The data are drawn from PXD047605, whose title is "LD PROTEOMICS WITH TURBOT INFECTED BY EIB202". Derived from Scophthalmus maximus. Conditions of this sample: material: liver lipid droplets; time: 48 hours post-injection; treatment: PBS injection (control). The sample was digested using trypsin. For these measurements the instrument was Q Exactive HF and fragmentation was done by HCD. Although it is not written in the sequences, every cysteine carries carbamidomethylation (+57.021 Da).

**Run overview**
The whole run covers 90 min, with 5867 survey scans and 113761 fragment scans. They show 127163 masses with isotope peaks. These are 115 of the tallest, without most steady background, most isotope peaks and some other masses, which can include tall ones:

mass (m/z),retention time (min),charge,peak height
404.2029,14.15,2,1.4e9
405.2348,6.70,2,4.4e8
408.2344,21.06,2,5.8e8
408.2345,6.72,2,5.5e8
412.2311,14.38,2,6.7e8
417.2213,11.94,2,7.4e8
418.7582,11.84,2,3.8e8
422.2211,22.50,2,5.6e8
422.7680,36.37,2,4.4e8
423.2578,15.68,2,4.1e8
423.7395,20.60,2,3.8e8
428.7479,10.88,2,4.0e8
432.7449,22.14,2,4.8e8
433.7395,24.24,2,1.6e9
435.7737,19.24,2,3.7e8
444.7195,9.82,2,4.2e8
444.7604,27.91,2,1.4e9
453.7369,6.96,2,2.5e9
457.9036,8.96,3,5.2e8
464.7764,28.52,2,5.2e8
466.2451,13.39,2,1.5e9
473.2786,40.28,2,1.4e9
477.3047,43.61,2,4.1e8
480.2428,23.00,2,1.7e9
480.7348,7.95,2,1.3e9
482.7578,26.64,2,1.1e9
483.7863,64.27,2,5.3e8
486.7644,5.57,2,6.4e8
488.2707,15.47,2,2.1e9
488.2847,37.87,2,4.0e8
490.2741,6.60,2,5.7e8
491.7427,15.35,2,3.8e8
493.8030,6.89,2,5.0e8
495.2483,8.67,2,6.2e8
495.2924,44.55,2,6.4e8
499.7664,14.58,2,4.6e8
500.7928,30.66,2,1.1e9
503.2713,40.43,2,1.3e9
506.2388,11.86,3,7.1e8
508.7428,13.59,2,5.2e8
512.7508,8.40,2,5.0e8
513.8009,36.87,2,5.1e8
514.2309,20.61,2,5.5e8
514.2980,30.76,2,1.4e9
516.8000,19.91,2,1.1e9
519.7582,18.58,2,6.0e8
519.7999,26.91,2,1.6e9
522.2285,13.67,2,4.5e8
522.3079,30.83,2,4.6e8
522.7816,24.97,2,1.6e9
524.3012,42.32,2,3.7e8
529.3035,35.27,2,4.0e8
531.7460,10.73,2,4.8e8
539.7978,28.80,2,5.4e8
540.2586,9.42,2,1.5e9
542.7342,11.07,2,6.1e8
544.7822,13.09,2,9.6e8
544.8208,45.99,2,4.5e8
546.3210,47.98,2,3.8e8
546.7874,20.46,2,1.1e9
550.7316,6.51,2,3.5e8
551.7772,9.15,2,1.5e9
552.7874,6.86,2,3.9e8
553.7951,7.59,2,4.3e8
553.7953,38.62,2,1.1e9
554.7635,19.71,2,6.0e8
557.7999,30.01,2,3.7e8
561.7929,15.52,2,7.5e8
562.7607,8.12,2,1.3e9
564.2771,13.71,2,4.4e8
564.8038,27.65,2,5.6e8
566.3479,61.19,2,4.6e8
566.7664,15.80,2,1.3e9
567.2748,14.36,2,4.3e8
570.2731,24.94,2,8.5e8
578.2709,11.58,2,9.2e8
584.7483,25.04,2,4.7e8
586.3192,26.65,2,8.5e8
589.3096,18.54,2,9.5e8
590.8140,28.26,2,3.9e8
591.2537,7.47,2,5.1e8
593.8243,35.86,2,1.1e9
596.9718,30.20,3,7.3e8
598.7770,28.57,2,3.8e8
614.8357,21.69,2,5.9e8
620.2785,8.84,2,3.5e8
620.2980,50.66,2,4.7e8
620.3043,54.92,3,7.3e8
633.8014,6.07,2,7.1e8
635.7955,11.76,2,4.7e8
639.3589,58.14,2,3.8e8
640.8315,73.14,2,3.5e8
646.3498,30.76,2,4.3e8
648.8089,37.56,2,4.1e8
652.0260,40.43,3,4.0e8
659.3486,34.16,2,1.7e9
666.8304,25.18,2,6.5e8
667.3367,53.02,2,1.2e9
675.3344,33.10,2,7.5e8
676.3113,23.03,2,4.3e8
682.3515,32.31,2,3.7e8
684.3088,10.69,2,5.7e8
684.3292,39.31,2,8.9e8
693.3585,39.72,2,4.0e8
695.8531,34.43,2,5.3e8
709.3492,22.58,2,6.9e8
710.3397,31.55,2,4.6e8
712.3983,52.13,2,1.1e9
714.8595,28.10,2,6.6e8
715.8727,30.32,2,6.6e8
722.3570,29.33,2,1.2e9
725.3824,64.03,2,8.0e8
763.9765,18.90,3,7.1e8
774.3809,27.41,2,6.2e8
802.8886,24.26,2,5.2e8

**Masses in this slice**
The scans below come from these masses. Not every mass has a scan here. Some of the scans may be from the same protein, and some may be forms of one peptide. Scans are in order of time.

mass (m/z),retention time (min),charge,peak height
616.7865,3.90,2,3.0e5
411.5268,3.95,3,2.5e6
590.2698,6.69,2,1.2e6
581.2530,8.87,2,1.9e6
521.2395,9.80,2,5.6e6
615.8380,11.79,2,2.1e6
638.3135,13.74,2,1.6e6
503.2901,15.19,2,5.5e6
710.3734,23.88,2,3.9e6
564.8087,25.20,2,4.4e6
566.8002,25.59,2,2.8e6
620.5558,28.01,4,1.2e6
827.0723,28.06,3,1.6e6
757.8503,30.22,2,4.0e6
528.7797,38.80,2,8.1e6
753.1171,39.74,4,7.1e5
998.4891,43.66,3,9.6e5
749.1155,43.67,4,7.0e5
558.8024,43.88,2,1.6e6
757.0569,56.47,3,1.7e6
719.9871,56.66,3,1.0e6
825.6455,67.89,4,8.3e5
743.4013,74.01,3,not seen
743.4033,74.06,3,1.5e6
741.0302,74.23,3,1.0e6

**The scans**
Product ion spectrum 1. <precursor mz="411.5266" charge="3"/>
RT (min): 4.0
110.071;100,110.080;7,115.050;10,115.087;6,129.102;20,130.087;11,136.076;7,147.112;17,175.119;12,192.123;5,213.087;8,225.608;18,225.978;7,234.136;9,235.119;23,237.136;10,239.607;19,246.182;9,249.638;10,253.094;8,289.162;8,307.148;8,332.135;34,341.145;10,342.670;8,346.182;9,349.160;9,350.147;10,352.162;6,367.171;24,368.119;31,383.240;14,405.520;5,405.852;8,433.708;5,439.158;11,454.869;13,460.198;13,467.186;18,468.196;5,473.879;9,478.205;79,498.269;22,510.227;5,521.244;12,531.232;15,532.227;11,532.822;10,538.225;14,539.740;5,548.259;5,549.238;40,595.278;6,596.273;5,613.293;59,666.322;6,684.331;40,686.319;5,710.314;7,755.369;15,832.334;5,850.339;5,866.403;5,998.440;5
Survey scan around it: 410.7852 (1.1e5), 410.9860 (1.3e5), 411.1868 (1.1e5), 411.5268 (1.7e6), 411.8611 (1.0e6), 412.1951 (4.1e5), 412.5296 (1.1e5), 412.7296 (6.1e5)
Call: HPDQAADDHVK
Chance of being right: 0.99
Also possible: none
Fragment matches:
immonium H	110.071
y1-H2O	129.102
y1-NH3	130.087
y1	147.112
y3++	192.123
PD internal	213.087
b2	235.119
HV internal	237.136
b4++	239.607
y2	246.182
y4++	249.638
DH internal	253.094
y5++	307.148
b3-H2O	332.135
PDQ internal	341.145
y6++	342.670
b3	350.147
DHV internal	352.162
DDH internal	368.119
y3	383.240
prec-H2O+++	405.520
prec-NH3+++	405.852
y8-NH3++	433.708
ADDH internal	439.158
b4-H2O	460.198
DDHV internal	467.186
b4	478.205
y4	498.269
a5	521.244
b5-H2O	531.232
y10-NH3++	539.740
y10++	548.259
b5	549.238
y5-H2O	595.278
y5-NH3	596.273
y5	613.293
y6-H2O	666.322
y6	684.331
y7	755.369
b8-H2O	832.334
b8	850.339
y8-NH3	866.403
y9	998.440

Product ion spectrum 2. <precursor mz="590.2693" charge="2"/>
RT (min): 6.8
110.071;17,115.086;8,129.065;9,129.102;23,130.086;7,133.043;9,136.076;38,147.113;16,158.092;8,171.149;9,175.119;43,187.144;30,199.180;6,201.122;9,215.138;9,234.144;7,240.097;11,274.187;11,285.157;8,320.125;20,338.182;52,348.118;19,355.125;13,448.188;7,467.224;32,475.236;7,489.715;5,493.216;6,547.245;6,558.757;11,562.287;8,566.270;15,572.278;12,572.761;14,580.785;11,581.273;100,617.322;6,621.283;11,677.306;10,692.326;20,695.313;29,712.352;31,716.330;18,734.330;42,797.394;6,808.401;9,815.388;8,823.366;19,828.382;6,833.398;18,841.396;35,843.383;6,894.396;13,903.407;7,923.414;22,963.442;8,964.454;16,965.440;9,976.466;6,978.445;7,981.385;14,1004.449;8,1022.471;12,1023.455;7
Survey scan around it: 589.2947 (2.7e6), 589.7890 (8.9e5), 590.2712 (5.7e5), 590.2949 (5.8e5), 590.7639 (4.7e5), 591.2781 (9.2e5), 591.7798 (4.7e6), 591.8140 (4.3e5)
Call: QQDLENNYR
Chance of being right: 0.90
Also possible: none
Fragment matches:
immonium Y	136.076
y1-NH3	158.092
y1	175.119
b2-NH3	240.097
y2	338.182
b3-NH3	355.125
b4-H2O	467.224
y4	566.270
prec-H2O++	581.273
y5-H2O	677.306
y5	695.313
y6	808.401
y7	923.414

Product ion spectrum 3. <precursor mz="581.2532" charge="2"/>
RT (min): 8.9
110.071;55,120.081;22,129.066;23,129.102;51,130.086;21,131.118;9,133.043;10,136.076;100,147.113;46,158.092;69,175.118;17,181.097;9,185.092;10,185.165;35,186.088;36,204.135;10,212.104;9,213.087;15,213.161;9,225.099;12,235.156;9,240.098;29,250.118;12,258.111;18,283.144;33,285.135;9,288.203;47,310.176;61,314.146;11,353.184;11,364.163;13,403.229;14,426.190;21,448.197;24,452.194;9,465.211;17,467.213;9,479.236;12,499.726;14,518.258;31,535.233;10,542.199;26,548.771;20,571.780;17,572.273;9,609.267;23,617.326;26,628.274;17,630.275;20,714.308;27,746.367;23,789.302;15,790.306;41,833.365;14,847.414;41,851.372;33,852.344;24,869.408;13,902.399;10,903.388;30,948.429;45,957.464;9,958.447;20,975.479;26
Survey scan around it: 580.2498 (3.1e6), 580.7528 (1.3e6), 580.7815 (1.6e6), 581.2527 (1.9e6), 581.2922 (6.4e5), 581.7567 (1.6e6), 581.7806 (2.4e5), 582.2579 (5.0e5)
Call: no confident match

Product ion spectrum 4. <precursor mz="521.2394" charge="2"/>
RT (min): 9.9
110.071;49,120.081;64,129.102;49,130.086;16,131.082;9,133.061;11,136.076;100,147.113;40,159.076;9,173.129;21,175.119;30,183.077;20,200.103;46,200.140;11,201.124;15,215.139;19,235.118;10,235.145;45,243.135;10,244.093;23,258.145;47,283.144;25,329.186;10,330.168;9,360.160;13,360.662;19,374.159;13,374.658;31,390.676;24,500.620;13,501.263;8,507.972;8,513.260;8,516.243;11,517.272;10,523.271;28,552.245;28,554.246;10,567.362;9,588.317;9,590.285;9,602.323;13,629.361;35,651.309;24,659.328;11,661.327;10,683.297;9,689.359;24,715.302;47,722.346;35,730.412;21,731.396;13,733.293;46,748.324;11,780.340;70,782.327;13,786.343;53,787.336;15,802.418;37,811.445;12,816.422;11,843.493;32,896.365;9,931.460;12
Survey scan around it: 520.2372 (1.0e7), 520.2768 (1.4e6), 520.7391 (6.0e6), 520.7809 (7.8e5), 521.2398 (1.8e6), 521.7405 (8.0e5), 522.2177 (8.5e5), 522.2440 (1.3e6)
Call: none found

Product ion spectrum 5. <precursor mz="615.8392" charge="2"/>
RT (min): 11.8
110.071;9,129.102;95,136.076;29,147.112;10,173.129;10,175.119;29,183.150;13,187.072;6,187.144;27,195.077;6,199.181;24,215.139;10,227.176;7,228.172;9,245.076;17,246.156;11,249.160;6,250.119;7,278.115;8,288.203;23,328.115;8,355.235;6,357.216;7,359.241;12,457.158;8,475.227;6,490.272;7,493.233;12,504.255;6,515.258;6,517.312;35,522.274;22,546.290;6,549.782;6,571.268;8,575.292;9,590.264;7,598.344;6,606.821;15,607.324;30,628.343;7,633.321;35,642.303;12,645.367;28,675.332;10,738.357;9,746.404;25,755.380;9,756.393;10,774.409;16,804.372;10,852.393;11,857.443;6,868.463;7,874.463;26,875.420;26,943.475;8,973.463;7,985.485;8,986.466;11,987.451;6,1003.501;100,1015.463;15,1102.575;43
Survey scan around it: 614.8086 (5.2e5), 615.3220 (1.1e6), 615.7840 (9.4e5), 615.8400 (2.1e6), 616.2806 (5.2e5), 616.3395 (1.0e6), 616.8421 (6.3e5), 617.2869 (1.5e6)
Call: KVEQISEELR
Chance of being right: 0.99
Also possible: none
Fragment matches:
y1	175.119
b2	228.172
y2	288.203
b3	357.216
y4	546.290
prec-NH3++	607.324
y5	633.321
y6	746.404
y7-NH3	857.443
y7	874.463
b8	943.475
y8-H2O	985.485
y8	1003.501
y9	1102.575

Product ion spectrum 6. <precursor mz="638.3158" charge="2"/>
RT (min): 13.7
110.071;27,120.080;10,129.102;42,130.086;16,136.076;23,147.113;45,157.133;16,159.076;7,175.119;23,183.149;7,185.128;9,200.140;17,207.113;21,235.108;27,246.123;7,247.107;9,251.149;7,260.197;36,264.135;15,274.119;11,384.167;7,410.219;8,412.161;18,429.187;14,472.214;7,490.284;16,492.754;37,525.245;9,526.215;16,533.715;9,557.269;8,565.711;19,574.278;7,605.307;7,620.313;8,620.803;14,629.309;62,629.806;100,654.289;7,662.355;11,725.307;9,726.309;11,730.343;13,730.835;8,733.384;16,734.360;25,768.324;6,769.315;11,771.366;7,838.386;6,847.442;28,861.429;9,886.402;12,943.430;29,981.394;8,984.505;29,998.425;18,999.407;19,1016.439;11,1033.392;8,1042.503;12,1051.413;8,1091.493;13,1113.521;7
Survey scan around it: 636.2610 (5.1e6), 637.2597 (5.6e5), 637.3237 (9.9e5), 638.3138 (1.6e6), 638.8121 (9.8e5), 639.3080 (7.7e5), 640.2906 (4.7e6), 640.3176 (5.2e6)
Call: QYHLEDTEIK
Chance of being right: 0.99
Also possible: none
Fragment matches:
immonium H	110.071
y1-H2O	129.102
y1-NH3	130.086
immonium Y	136.076
y1	147.113
HL internal	251.149
y2	260.197
a2	264.135
b2-H2O	274.119
b3-NH3	412.161
b3	429.187
y4	490.284
y8++	492.754
b4-NH3	525.245
y9++	574.278
y5	605.307
prec-H2O++	629.309
prec-NH3++	629.806
b5-NH3	654.289
y6	734.360
b6-H2O	768.324
b6-NH3	769.315
y7	847.442
y8	984.505
b8-H2O	998.425
b8-NH3	999.407
b8	1016.439

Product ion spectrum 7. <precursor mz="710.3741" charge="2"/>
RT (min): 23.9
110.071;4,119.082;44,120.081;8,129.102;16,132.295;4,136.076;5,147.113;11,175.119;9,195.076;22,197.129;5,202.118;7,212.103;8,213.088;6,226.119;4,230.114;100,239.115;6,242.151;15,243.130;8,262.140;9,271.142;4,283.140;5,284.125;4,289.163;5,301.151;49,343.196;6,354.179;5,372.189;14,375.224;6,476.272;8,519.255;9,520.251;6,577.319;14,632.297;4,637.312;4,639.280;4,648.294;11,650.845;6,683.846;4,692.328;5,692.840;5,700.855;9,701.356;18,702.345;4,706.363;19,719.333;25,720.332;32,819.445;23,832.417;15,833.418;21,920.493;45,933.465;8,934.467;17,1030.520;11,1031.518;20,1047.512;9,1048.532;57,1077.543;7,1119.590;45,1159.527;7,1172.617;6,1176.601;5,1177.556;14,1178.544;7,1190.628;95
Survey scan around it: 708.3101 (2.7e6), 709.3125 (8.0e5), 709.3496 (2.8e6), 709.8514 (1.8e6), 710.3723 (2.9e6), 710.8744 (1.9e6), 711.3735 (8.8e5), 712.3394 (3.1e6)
Call: TQAAQTLETTLDK
Chance of being right: 0.90
Also possible: none
Fragment matches:
y1-H2O	129.102
y1	147.113
a2	202.118
b2-H2O	212.103
b2-NH3	213.088
b2	230.114
y2	262.140
QAA internal	271.142
b3-H2O	283.140
b3-NH3	284.125
b3	301.151
QTL internal	343.196
b4-H2O	354.179
b4	372.189
y3	375.224
y4	476.272
y5	577.319
y12-H2O++	650.845
y6	706.363
y7	819.445
y8	920.493
y9-NH3	1031.518
y10	1119.590
y11-H2O	1172.617
y11	1190.628
Likely interfering peptide: GALENTLAETENR (2+), giving y1 175.119, b3 242.151, y2 289.163, y4 519.255, y5 648.294, y6 719.333, y7 832.417, y8 933.465, y9 1047.512

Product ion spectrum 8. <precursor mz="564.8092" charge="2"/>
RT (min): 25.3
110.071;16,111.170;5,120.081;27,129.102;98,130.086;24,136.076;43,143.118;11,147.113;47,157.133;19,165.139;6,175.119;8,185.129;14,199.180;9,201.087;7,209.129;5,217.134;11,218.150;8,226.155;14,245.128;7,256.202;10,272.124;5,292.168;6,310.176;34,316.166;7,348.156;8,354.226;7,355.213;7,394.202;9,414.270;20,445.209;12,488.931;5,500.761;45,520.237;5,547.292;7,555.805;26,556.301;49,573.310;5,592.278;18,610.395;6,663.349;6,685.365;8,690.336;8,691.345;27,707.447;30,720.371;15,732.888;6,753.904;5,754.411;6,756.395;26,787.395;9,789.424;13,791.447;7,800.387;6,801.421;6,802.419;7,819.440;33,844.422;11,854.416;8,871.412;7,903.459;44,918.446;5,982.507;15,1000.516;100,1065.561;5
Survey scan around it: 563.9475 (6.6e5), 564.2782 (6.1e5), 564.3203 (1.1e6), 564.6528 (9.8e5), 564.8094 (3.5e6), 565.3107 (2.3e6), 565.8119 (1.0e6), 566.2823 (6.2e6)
Call: KPFAEFVYK
Chance of being right: 0.99
Also possible: none
Fragment matches:
immonium F	120.081
y1-H2O	129.102
y1-NH3	130.086
immonium Y	136.076
y1	147.113
AE internal	201.087
b2-NH3	209.129
PF-CO internal	217.134
b2	226.155
PF internal	245.128
y2-H2O	292.168
y2	310.176
PFA internal	316.166
FAE internal	348.156
b3-H2O	355.213
PFAE internal	445.209
y8++	500.761
prec-H2O++	555.805
prec-NH3++	556.301
b5	573.310
PFAEF internal	592.278
PFAEFV internal	691.345
b6	720.371
y6	756.395
a7	791.447
b7-NH3	802.419
b7	819.440
y7	903.459
b8	982.507
y8	1000.516
Likely interfering peptide: IAEALKENDPPVPVAK (3+), giving b2 185.129, y2 218.150, y4 414.270, y6 610.395, y7 707.447, y10 1065.561

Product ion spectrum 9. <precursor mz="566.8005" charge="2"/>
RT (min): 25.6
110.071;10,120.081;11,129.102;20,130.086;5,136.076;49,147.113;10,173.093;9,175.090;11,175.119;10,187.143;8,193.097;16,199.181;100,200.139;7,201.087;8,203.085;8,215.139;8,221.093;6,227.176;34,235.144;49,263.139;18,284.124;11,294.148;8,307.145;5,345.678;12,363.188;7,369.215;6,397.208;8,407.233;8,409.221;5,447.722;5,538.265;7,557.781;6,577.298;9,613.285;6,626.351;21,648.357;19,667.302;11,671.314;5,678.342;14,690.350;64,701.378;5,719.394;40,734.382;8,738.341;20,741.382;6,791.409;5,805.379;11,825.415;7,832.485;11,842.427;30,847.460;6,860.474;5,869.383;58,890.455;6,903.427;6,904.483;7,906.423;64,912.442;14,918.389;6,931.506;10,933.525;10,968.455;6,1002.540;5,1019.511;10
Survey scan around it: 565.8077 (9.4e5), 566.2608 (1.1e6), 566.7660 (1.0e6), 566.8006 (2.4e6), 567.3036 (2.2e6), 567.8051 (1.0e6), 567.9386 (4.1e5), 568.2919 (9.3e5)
Call: IITDPADLM[+15.9949]K
Chance of being right: 0.99
Also possible: none
Fragment matches:
y1-H2O	129.102
y1-NH3	130.086
y1	147.113
a2	199.181
b2	227.176
DPA internal	284.124
y2	294.148
y6++	345.678
PADL internal	397.208
y3	407.233
y6-CH4SO	626.351
y6	690.350
y7-CH4SO	741.382
y7	805.379
y8-CH4SO	842.427
y8	906.423
y9	1019.511
Likely interfering peptide: YVMAEEFSR (2+), giving y1 175.119, b2 263.139, y3 409.221, y4 538.265, y5 667.302, y6 738.341, y7 869.383, y8 968.455

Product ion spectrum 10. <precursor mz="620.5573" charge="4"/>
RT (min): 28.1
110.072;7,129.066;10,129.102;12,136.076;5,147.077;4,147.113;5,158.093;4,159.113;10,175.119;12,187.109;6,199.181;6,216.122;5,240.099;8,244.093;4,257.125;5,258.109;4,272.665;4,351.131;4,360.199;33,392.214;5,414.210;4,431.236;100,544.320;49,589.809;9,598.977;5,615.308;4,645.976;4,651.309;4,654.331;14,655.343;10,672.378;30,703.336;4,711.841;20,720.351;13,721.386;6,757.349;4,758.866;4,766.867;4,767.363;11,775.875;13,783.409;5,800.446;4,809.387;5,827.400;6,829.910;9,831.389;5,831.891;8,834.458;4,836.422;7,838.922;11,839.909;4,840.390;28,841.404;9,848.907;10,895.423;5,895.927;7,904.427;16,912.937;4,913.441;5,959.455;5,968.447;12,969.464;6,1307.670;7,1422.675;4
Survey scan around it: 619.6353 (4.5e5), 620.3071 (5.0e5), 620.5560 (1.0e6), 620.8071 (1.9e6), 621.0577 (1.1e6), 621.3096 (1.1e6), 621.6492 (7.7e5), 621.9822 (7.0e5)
Call: LLDHLEDKDVEDQEQQIAGQR
Chance of being right: 0.99
Also possible: none
Fragment matches:
immonium H	110.072
AG internal	129.066
y1-NH3	158.093
y1	175.119
a2	199.181
y4++	216.122
QE-H2O internal	240.099
DQ internal	244.093
QQ internal	257.125
QE internal	258.109
y5++	272.665
y3	360.199
y7-NH3++	392.214
y4-NH3	414.210
y4	431.236
y5	544.320
b10++	589.809
b16+++	645.976
y11++	651.309
b11++	654.331
y6-NH3	655.343
y6	672.378
b12-NH3++	703.336
b12++	711.841
b6	721.386
b13-H2O++	766.867
b13-NH3++	767.363
b13++	775.875
y7-NH3	783.409
y7	800.446
b14-H2O++	831.389
b14-NH3++	831.891
b7	836.422
b14++	840.390
b15-H2O++	895.423
b15-H2O++ iso1	895.927
b15++	904.427
b16-H2O++	959.455
b16++	968.447
b11	1307.670
b12	1422.675

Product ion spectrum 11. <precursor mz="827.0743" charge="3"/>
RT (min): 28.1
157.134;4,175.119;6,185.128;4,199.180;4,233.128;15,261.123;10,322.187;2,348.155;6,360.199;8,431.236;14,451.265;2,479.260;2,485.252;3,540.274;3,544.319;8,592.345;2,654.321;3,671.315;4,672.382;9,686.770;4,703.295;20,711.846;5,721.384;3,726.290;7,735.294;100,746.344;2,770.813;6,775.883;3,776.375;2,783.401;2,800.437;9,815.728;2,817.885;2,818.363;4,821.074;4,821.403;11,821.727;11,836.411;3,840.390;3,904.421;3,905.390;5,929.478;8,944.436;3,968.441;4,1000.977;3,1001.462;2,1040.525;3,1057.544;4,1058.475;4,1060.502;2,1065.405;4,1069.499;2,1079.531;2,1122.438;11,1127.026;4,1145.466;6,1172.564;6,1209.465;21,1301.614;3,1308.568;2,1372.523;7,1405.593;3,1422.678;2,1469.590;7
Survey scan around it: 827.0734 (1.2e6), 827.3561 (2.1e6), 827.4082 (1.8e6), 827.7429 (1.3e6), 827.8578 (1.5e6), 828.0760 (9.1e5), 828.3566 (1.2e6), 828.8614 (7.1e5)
The same neutral mass as scan 10, at another charge and at about the same time. Shared peaks include that scan's b15++, b16++, y1, y3, y4, y5, y6 and y7.
Call: LLDHLEDKDVEDQEQQIAGQR
Chance of being right: 0.99
Also possible: none
Fragment matches:
y1	175.119
a2	199.180
y3	360.199
y4	431.236
a4	451.265
b4	479.260
b9++	540.274
y5	544.319
b5	592.345
b11++	654.321
y6	672.382
b12++	711.846
b6	721.384
b13++	775.883
y7-NH3	783.401
y7	800.437
prec-H2O+++	821.074
prec-NH3+++	821.403
b7	836.411
b14++	840.390
b15++	904.421
y8	929.478
y16++	944.436
b16++	968.441
y17++	1000.977
y9-NH3	1040.525
y9	1057.544
b18++	1060.502
y18++	1069.499
b9	1079.531
y19++	1127.026
y10	1172.564
y11	1301.614
b12	1422.678

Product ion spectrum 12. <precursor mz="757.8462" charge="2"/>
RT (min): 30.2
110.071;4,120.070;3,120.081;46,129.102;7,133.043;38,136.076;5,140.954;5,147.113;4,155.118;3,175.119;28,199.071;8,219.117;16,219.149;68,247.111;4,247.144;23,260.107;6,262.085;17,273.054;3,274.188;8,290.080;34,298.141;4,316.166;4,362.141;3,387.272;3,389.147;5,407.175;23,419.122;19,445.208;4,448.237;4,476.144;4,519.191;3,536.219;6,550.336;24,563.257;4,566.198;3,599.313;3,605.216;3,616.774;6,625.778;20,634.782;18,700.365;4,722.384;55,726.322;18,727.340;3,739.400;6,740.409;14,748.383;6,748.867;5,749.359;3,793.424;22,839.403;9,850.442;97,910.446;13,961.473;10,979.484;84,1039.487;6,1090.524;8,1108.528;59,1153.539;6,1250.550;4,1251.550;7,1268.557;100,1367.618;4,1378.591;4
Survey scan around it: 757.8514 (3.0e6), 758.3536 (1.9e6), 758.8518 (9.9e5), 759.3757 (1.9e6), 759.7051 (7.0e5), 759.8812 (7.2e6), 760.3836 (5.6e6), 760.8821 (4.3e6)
Call: FVCEEGAGDYIVR
Chance of being right: 0.90
Also possible: none
Fragment matches:
immonium F	120.081
immonium C(cam)	133.043
immonium Y	136.076
y1	175.119
a2	219.149
b2	247.144
VC internal	260.107
CE-CO internal	262.085
y2	274.188
CE internal	290.080
y3	387.272
VCE internal	389.147
b3	407.175
CEE internal	419.122
CEEG internal	476.144
b4	536.219
y4	550.336
y11-H2O++	625.778
y11++	634.782
y6	722.384
y7	793.424
y8	850.442
y9-H2O	961.473
y9	979.484
y10-H2O	1090.524
y10	1108.528
y11-H2O	1250.550
y11	1268.557
y12	1367.618

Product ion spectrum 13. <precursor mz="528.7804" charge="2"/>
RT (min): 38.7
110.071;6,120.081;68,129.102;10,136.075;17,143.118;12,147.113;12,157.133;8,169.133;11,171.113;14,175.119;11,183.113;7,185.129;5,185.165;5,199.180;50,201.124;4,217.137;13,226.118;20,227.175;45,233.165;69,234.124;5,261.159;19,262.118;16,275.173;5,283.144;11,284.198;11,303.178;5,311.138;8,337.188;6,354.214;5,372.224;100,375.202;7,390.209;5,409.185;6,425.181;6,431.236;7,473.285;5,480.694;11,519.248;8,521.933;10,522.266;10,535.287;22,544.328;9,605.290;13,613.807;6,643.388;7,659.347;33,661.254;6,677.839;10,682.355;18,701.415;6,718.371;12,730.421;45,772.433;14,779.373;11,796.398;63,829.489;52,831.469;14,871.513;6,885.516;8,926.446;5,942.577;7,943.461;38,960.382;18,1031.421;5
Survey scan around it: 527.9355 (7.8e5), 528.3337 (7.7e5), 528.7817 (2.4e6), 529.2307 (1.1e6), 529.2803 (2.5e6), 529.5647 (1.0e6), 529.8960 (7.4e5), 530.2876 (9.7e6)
Call: IFNFYPQK
Chance of being right: 0.99
Also possible: none
Fragment matches:
immonium F	120.081
y1-H2O	129.102
immonium Y	136.075
y1	147.113
PQ internal	226.118
a2	233.165
FN-CO internal	234.124
b2	261.159
FN internal	262.118
y2	275.173
FY-CO internal	283.144
FY internal	311.138
y3-H2O	354.214
y3	372.224
b3	375.202
FNF internal	409.185
NFY internal	425.181
b4	522.266
y4	535.287
y5	682.355
y6-NH3	779.373
y6	796.398
y7-NH3	926.446
y7	943.461
Likely interfering peptide: ILVSLVQGAR (2+), giving y1 175.119, b2 227.175, y3 303.178, y4 431.236, y6 643.388, y7 730.421, y8 829.489, y9 942.577

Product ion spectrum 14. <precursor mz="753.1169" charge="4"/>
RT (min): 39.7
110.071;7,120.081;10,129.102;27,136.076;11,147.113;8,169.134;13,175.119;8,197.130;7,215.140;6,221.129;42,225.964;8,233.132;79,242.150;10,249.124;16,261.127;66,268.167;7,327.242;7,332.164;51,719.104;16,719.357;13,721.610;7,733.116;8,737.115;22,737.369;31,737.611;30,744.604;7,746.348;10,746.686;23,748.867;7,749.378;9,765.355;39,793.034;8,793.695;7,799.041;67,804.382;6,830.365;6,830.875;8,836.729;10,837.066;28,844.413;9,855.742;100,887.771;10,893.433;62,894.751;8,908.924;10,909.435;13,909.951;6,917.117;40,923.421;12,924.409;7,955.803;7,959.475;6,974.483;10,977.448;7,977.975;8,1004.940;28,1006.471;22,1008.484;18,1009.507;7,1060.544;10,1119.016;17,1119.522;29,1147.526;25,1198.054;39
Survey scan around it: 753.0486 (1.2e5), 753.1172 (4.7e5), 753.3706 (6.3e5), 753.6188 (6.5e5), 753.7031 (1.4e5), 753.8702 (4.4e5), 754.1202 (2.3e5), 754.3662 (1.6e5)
Call: M[+15.9949]LALGITGPEGHELCRPEEVEAEATQR
Chance of being right: 0.90
Also possible: none
Fragment matches:
immonium H	110.071
y1	175.119
b2-CH4SO	197.130
IT internal	215.140
a2	233.132
ALG internal	242.150
b2	261.127
b3-CH4SO	268.167
b3	332.164
prec-CH4SO++++	737.115
prec-CH4SO++++ iso1	737.369
y19+++	746.348
y19+++ iso1	746.686
prec-NH3++++	748.867
y20+++	765.355
y21+++	799.041
y7	804.382
y22+++	836.729
y22+++ iso1	837.066
y14++	844.413
y23+++	855.742
y24+++	893.433
y15++	908.924
y25+++	917.117
y16++	977.448
y19++	1119.016
y19++ iso1	1119.522
y20++	1147.526
y21++	1198.054

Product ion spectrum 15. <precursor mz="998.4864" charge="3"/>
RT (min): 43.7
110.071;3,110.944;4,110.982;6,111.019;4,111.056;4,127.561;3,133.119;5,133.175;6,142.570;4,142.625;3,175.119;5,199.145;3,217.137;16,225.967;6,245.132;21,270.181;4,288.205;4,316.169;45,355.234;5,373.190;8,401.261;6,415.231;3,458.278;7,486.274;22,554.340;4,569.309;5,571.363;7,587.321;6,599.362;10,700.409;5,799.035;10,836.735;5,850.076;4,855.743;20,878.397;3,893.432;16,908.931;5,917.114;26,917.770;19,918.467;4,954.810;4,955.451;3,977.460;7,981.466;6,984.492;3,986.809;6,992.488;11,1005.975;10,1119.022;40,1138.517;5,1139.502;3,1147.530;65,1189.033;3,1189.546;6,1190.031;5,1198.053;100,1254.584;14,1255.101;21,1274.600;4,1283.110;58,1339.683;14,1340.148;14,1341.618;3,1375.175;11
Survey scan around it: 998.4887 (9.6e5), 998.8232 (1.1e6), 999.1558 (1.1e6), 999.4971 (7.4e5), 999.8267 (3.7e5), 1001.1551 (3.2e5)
Compared with scan 14, this peptide measures about 16.00 Da lighter. The peaks in common include that scan's y1, y15++, y16++, y19++, y20++, y21++, y24+++ and y25+++. Shifted by that mass: scan 14's b2 to 245.132, b3 to 316.169.
Call: MLALGITGPEGHELCRPEEVEAEATQR
Chance of being right: 0.90
Also possible: none
Fragment matches:
immonium H	110.071
y1	175.119
a2	217.137
b2	245.132
b3	316.169
LALG internal	355.234
a5	458.278
b5	486.274
a6	571.363
b6	599.362
b7	700.409
y24+++	893.432
y15++	908.931
y25+++	917.114
y26+++	954.810
y16++	977.460
prec-H2O+++	992.488
y17++	1005.975
y19++	1119.022
y20-H2O++	1138.517
y20++	1147.530
y21-H2O++	1189.033
y21-NH3++	1189.546
y21++	1198.053
y22++	1254.584
y23-NH3++	1274.600
y23++	1283.110
y25++	1375.175

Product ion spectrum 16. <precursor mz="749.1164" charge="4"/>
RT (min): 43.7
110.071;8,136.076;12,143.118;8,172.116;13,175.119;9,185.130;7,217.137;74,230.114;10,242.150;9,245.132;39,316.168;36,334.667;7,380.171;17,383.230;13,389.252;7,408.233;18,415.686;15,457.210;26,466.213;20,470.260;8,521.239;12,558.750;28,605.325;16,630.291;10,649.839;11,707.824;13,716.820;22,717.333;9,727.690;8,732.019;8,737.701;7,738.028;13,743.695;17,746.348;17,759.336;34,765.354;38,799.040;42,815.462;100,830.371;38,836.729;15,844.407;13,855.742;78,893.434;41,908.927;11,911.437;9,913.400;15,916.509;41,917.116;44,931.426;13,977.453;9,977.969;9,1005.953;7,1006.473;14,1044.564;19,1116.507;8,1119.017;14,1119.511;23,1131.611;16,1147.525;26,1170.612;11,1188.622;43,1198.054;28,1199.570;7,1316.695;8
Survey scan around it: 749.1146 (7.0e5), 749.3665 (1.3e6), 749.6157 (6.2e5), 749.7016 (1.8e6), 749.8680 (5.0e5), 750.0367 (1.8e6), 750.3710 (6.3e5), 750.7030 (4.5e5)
Same neutral mass as scan 15, at another charge and at about the same time. Shared peaks include that scan's y1, y15++, y16++, y19++, y20++, y21++, y24+++ and y25+++.
Call: MLALGITGPEGHELCRPEEVEAEATQR
Chance of being right: 0.90
Also possible: none
Fragment matches:
immonium H	110.071
y1	175.119
LA internal	185.130
a2	217.137
TQ internal	230.114
ALG internal	242.150
b2	245.132
b3	316.168
y19+++	746.348
y20+++	765.354
y21+++	799.040
y22+++	836.729
y14++	844.407
y23+++	855.742
y24+++	893.434
y15++	908.927
y25+++	917.116
y16++	977.453
y19++	1119.017
y19++ iso1	1119.511
y20++	1147.525
y21++	1198.054

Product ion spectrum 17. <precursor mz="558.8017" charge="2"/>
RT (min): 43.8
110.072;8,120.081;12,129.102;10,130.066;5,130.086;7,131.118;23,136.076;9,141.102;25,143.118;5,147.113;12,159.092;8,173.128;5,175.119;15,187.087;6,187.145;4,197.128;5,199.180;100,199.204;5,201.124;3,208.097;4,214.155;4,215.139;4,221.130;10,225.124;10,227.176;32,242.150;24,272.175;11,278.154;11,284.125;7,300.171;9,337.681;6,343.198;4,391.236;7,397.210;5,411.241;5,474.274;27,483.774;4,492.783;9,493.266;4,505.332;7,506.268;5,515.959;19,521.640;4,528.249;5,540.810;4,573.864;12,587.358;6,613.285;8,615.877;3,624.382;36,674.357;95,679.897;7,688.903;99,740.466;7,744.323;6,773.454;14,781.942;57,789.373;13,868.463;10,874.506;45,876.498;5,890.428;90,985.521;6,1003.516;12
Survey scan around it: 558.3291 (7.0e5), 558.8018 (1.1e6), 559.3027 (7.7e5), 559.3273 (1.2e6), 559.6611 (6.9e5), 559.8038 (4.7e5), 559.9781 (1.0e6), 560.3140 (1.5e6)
Relative to scan 9, this peptide measures about 16.00 Da lighter. Recurring here: scan 9's b2 and y1. Shifted by that mass, divided by the ion's charge: that scan's y2 to 278.154, y3 to 391.236, y6 to 674.357, y6++ to 337.681, y7 to 789.373.
Call: IITDPADLMK
Chance of being right: 0.99
Also possible: none
Fragment matches:
y1-H2O	129.102
y1-NH3	130.086
y1	147.113
a2	199.180
b2	227.176
y2	278.154
DPA internal	284.125
y6++	337.681
y3	391.236
PADL internal	397.210
y4	506.268
PADLM internal	528.249
y6	674.357
y7	789.373
y8	890.428
y9	1003.516
Likely interfering peptide: LQTVSLPVMK (2+), giving b2 242.150, b3 343.198, y4 474.274, y5 587.358, y8 874.506

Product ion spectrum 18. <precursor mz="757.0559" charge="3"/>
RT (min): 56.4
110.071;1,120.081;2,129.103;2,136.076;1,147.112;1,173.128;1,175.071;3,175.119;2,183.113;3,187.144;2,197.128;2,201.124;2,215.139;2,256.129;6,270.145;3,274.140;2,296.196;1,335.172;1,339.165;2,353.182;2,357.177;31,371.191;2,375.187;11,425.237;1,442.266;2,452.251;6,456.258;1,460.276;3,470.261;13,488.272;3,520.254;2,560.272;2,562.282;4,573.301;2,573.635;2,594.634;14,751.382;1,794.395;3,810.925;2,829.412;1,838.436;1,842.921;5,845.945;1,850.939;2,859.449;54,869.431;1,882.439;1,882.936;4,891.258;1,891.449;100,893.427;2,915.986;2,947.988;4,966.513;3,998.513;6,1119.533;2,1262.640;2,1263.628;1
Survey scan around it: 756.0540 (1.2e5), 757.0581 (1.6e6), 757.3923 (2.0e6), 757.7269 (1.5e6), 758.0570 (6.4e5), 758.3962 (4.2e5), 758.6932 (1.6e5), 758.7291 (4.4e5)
Call: not identified

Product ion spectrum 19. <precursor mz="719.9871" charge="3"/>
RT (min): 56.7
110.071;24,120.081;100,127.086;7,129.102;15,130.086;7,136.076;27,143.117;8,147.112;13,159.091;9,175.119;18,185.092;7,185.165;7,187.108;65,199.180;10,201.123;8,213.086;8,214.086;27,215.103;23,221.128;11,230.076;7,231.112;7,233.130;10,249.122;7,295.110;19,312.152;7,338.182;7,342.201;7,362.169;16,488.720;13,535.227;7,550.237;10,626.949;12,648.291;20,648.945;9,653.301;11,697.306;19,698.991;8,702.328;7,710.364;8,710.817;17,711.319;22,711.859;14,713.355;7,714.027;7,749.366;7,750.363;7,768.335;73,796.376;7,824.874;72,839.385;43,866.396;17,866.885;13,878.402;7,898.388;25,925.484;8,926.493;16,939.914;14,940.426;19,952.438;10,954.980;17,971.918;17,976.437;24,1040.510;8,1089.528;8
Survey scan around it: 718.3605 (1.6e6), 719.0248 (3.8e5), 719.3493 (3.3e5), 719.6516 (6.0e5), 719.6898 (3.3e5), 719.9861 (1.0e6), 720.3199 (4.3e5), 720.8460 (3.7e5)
Call: DVFM[+15.9949]LDDSELHAAFSQCR at M+1
Chance of being right: 0.99
Also possible: none
Fragment matches:
immonium H	110.071
immonium F	120.081
y1	175.119
a2	187.108
b2	215.103
FM[+15.9949] internal	295.110
b3	362.169
y8++	488.720
y4	550.237
y11++	653.301
y5	697.306
y12++	710.817
y12++ iso1	711.319
y6	768.335
y14++	824.874
y7	839.385
y15++	898.388
y16++	971.918
y8	976.437
y9	1089.528

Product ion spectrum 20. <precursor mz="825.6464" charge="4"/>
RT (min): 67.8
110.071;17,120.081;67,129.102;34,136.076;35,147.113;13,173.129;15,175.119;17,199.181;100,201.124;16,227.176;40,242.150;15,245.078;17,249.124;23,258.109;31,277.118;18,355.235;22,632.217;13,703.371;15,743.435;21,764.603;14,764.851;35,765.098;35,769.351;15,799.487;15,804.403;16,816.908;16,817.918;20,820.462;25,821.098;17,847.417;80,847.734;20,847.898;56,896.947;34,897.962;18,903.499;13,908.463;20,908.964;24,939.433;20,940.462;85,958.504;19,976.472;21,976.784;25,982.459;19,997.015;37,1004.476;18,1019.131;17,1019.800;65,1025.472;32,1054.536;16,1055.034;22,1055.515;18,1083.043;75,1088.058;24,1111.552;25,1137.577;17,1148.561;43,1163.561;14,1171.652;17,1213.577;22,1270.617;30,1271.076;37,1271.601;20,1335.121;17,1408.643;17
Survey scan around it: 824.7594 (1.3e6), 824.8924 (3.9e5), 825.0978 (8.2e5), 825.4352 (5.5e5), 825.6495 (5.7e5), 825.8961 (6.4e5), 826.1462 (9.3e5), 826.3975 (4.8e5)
Call: LLQEFEDEMGDLSVSSDKIEEIKEEMQK
Chance of being right: 0.90
Also possible: none
Fragment matches:
immonium F	120.081
y1-H2O	129.102
y1	147.113
LS-CO internal	173.129
a2	199.181
LS internal	201.124
b2	227.176
LQ internal	242.150
ED internal	245.078
EF-CO internal	249.124
QE internal	258.109
EF internal	277.118
b3	355.235
y14++	847.417
y15++	896.947
y24+++	939.433
y16++	940.462
y25+++	982.459
y17++	997.015
b8	1004.476
y18++	1054.536
y18++ iso1	1055.034
y19++	1083.043
y20++	1148.561
y9	1163.561
y23++	1335.121
y24++	1408.643

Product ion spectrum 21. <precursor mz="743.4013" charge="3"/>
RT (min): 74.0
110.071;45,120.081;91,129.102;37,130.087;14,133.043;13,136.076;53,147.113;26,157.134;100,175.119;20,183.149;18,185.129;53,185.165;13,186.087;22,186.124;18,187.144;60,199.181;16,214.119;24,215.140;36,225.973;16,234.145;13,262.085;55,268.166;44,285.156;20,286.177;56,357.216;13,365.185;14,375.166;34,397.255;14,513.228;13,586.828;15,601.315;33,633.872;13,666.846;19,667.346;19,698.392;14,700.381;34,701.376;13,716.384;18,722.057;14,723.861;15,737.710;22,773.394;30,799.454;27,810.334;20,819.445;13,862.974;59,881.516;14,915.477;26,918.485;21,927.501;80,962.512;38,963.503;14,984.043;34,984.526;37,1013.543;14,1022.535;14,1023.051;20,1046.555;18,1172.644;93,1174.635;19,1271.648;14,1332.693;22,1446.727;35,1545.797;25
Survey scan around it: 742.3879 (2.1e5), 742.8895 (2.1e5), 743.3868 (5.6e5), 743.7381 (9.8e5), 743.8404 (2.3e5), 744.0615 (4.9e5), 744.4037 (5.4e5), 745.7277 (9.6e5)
Call: AITIANVVNCPLYVVHVMSK
Chance of being right: 0.99
Also possible: none
Fragment matches:
immonium H	110.071
y1-H2O	129.102
y1-NH3	130.087
immonium C(cam)	133.043
immonium Y	136.076
y1	147.113
a2	157.134
b2	185.129
AN internal	186.087
NV-CO internal	186.124
IT-CO internal	187.144
NV internal	214.119
IT internal	215.140
y2	234.145
b3-H2O	268.166
ANV internal	285.156
b3	286.177
y3	365.185
y10++	586.828
y5	601.315
y11++	666.846
y11++ iso1	667.346
y6	700.381
y12++	723.861
y13++	773.394
y7	799.454
y16++	915.477
y8	962.512
y17-NH3++	963.503
y18-H2O++	1013.543
y18++	1022.535
y10	1172.644
y11	1332.693
y12	1446.727
y13	1545.797

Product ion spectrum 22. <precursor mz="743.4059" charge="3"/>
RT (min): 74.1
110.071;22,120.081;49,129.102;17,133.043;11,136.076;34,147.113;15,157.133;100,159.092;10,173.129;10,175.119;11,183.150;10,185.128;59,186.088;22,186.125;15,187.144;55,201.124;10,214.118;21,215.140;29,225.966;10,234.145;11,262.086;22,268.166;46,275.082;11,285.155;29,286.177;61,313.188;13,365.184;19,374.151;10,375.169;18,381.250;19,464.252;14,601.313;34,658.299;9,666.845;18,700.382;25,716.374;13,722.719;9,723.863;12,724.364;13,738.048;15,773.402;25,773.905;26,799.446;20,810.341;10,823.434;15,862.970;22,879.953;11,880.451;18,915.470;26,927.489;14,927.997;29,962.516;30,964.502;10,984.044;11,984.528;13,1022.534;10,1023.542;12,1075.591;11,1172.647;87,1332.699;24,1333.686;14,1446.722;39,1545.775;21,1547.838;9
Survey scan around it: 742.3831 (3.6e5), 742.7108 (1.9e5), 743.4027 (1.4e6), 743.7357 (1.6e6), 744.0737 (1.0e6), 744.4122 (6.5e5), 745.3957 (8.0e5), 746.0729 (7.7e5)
The same precursor as scan 21 and at about the same time. The peaks in common include that scan's y11, y11++, y12, y12++, y13, y13++, y16++ and y18++.
Call: AITIANVVNCPLYVVHVMSK
Chance of being right: 0.99
Also possible: none
Fragment matches:
immonium H	110.071
y1-H2O	129.102
immonium C(cam)	133.043
immonium Y	136.076
y1	147.113
a2	157.133
b2	185.128
AN internal	186.088
NV-CO internal	186.125
IT-CO internal	187.144
NV internal	214.118
IT internal	215.140
y2	234.145
b3-H2O	268.166
NC internal	275.082
ANV internal	285.155
b3	286.177
NVV internal	313.188
y3	365.184
VNC internal	374.151
b4-H2O	381.250
y4	464.252
y5	601.313
y11++	666.845
y6	700.382
y12++	723.863
y12++ iso1	724.364
y13++	773.402
y13++ iso1	773.905
y7	799.446
y15++	879.953
y15++ iso1	880.451
y16++	915.470
y8	962.516
y18++	1022.534
y9	1075.591
y10	1172.647
y11	1332.699
y12	1446.722
y13	1545.775

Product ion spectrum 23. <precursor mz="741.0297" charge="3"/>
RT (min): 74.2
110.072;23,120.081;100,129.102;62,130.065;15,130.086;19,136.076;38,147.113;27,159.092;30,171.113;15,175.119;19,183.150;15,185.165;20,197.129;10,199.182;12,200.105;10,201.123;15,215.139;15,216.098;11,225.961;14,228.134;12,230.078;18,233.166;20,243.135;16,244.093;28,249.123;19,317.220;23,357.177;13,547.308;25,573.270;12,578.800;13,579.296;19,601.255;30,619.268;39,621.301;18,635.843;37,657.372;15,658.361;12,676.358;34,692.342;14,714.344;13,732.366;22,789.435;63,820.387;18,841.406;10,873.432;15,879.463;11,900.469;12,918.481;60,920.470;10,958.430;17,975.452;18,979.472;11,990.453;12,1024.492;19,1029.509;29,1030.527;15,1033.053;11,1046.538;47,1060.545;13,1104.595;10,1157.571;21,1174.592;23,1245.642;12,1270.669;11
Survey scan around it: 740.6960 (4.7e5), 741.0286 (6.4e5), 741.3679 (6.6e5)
Call: EFDNIINEAQQELETEGLK at M+1
Chance of being right: 0.99
Also possible: none
Fragment matches:
immonium F	120.081
y1-H2O	129.102
y1-NH3	130.086
y1	147.113
GL internal	171.113
AQ internal	200.105
EL-CO internal	215.139
NE-CO internal	216.098
NI internal	228.134
DN internal	230.078
EL internal	243.135
NE internal	244.093
a2	249.123
y3	317.220
INE internal	357.177
y5	547.308
y10-H2O++	578.800
y10-NH3++	579.296
b5-H2O	601.255
b5	619.268
y6	676.358
b6-H2O	714.344
b6	732.366
y7	789.435
y8-H2O	900.469
y8	918.481
b8-NH3	958.430
b8	975.452
y9-NH3	1029.509
y9	1046.538
y10-NH3	1157.571
y10	1174.592
y11	1245.642

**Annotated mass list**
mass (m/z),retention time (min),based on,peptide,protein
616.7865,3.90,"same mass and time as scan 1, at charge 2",HPDQAADDHVK,os9
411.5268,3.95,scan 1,HPDQAADDHVK,os9
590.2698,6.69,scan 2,QQDLENNYR,os9
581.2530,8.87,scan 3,unlabelled,-
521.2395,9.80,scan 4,unlabelled,-
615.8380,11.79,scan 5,KVEQISEELR,os9
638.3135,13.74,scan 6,QYHLEDTEIK,os9
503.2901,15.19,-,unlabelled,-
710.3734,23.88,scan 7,TQAAQTLETTLDK,os9
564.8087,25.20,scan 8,KPFAEFVYK,DPYS
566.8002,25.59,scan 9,IITDPADLM[+15.9949]K,os9
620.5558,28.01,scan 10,LLDHLEDKDVEDQEQQIAGQR,os9
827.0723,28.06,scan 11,LLDHLEDKDVEDQEQQIAGQR,os9
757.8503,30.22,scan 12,FVCEEGAGDYIVR,os9
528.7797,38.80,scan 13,IFNFYPQK,DPYS
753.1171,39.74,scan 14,M[+15.9949]LALGITGPEGHELCRPEEVEAEATQR,DPYS
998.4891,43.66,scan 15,MLALGITGPEGHELCRPEEVEAEATQR,DPYS
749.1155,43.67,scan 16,MLALGITGPEGHELCRPEEVEAEATQR,DPYS
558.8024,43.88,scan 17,IITDPADLMK,os9
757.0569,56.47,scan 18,unlabelled,-
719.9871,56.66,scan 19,DVFM[+15.9949]LDDSELHAAFSQCR at M+1,DPYS
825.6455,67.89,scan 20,LLQEFEDEMGDLSVSSDKIEEIKEEMQK,os9
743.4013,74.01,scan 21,AITIANVVNCPLYVVHVMSK,DPYS
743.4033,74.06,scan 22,AITIANVVNCPLYVVHVMSK,DPYS
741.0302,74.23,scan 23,EFDNIINEAQQELETEGLK at M+1,os9

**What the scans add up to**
- Scans 1, 2, 5, 6, 7, 9, 10, 11, 12, 17, 20 and 23: 10 peptides of Endoplasmic reticulum lectin (os9, A0A8D2ZK92). These scans cover residues 165-174, 229-241, 301-310, 414-423, 467-513, 519-552, 567-577 and 675-683 of its 706 residues.
- Scans 8, 13, 14, 15, 16, 19, 21 and 22: 5 peptides of Dihydropyrimidinase (DPYS, A0A8D3DFU0). These scans cover residues 161-178, 201-247, 380-387 and 461-469 of its 515 residues.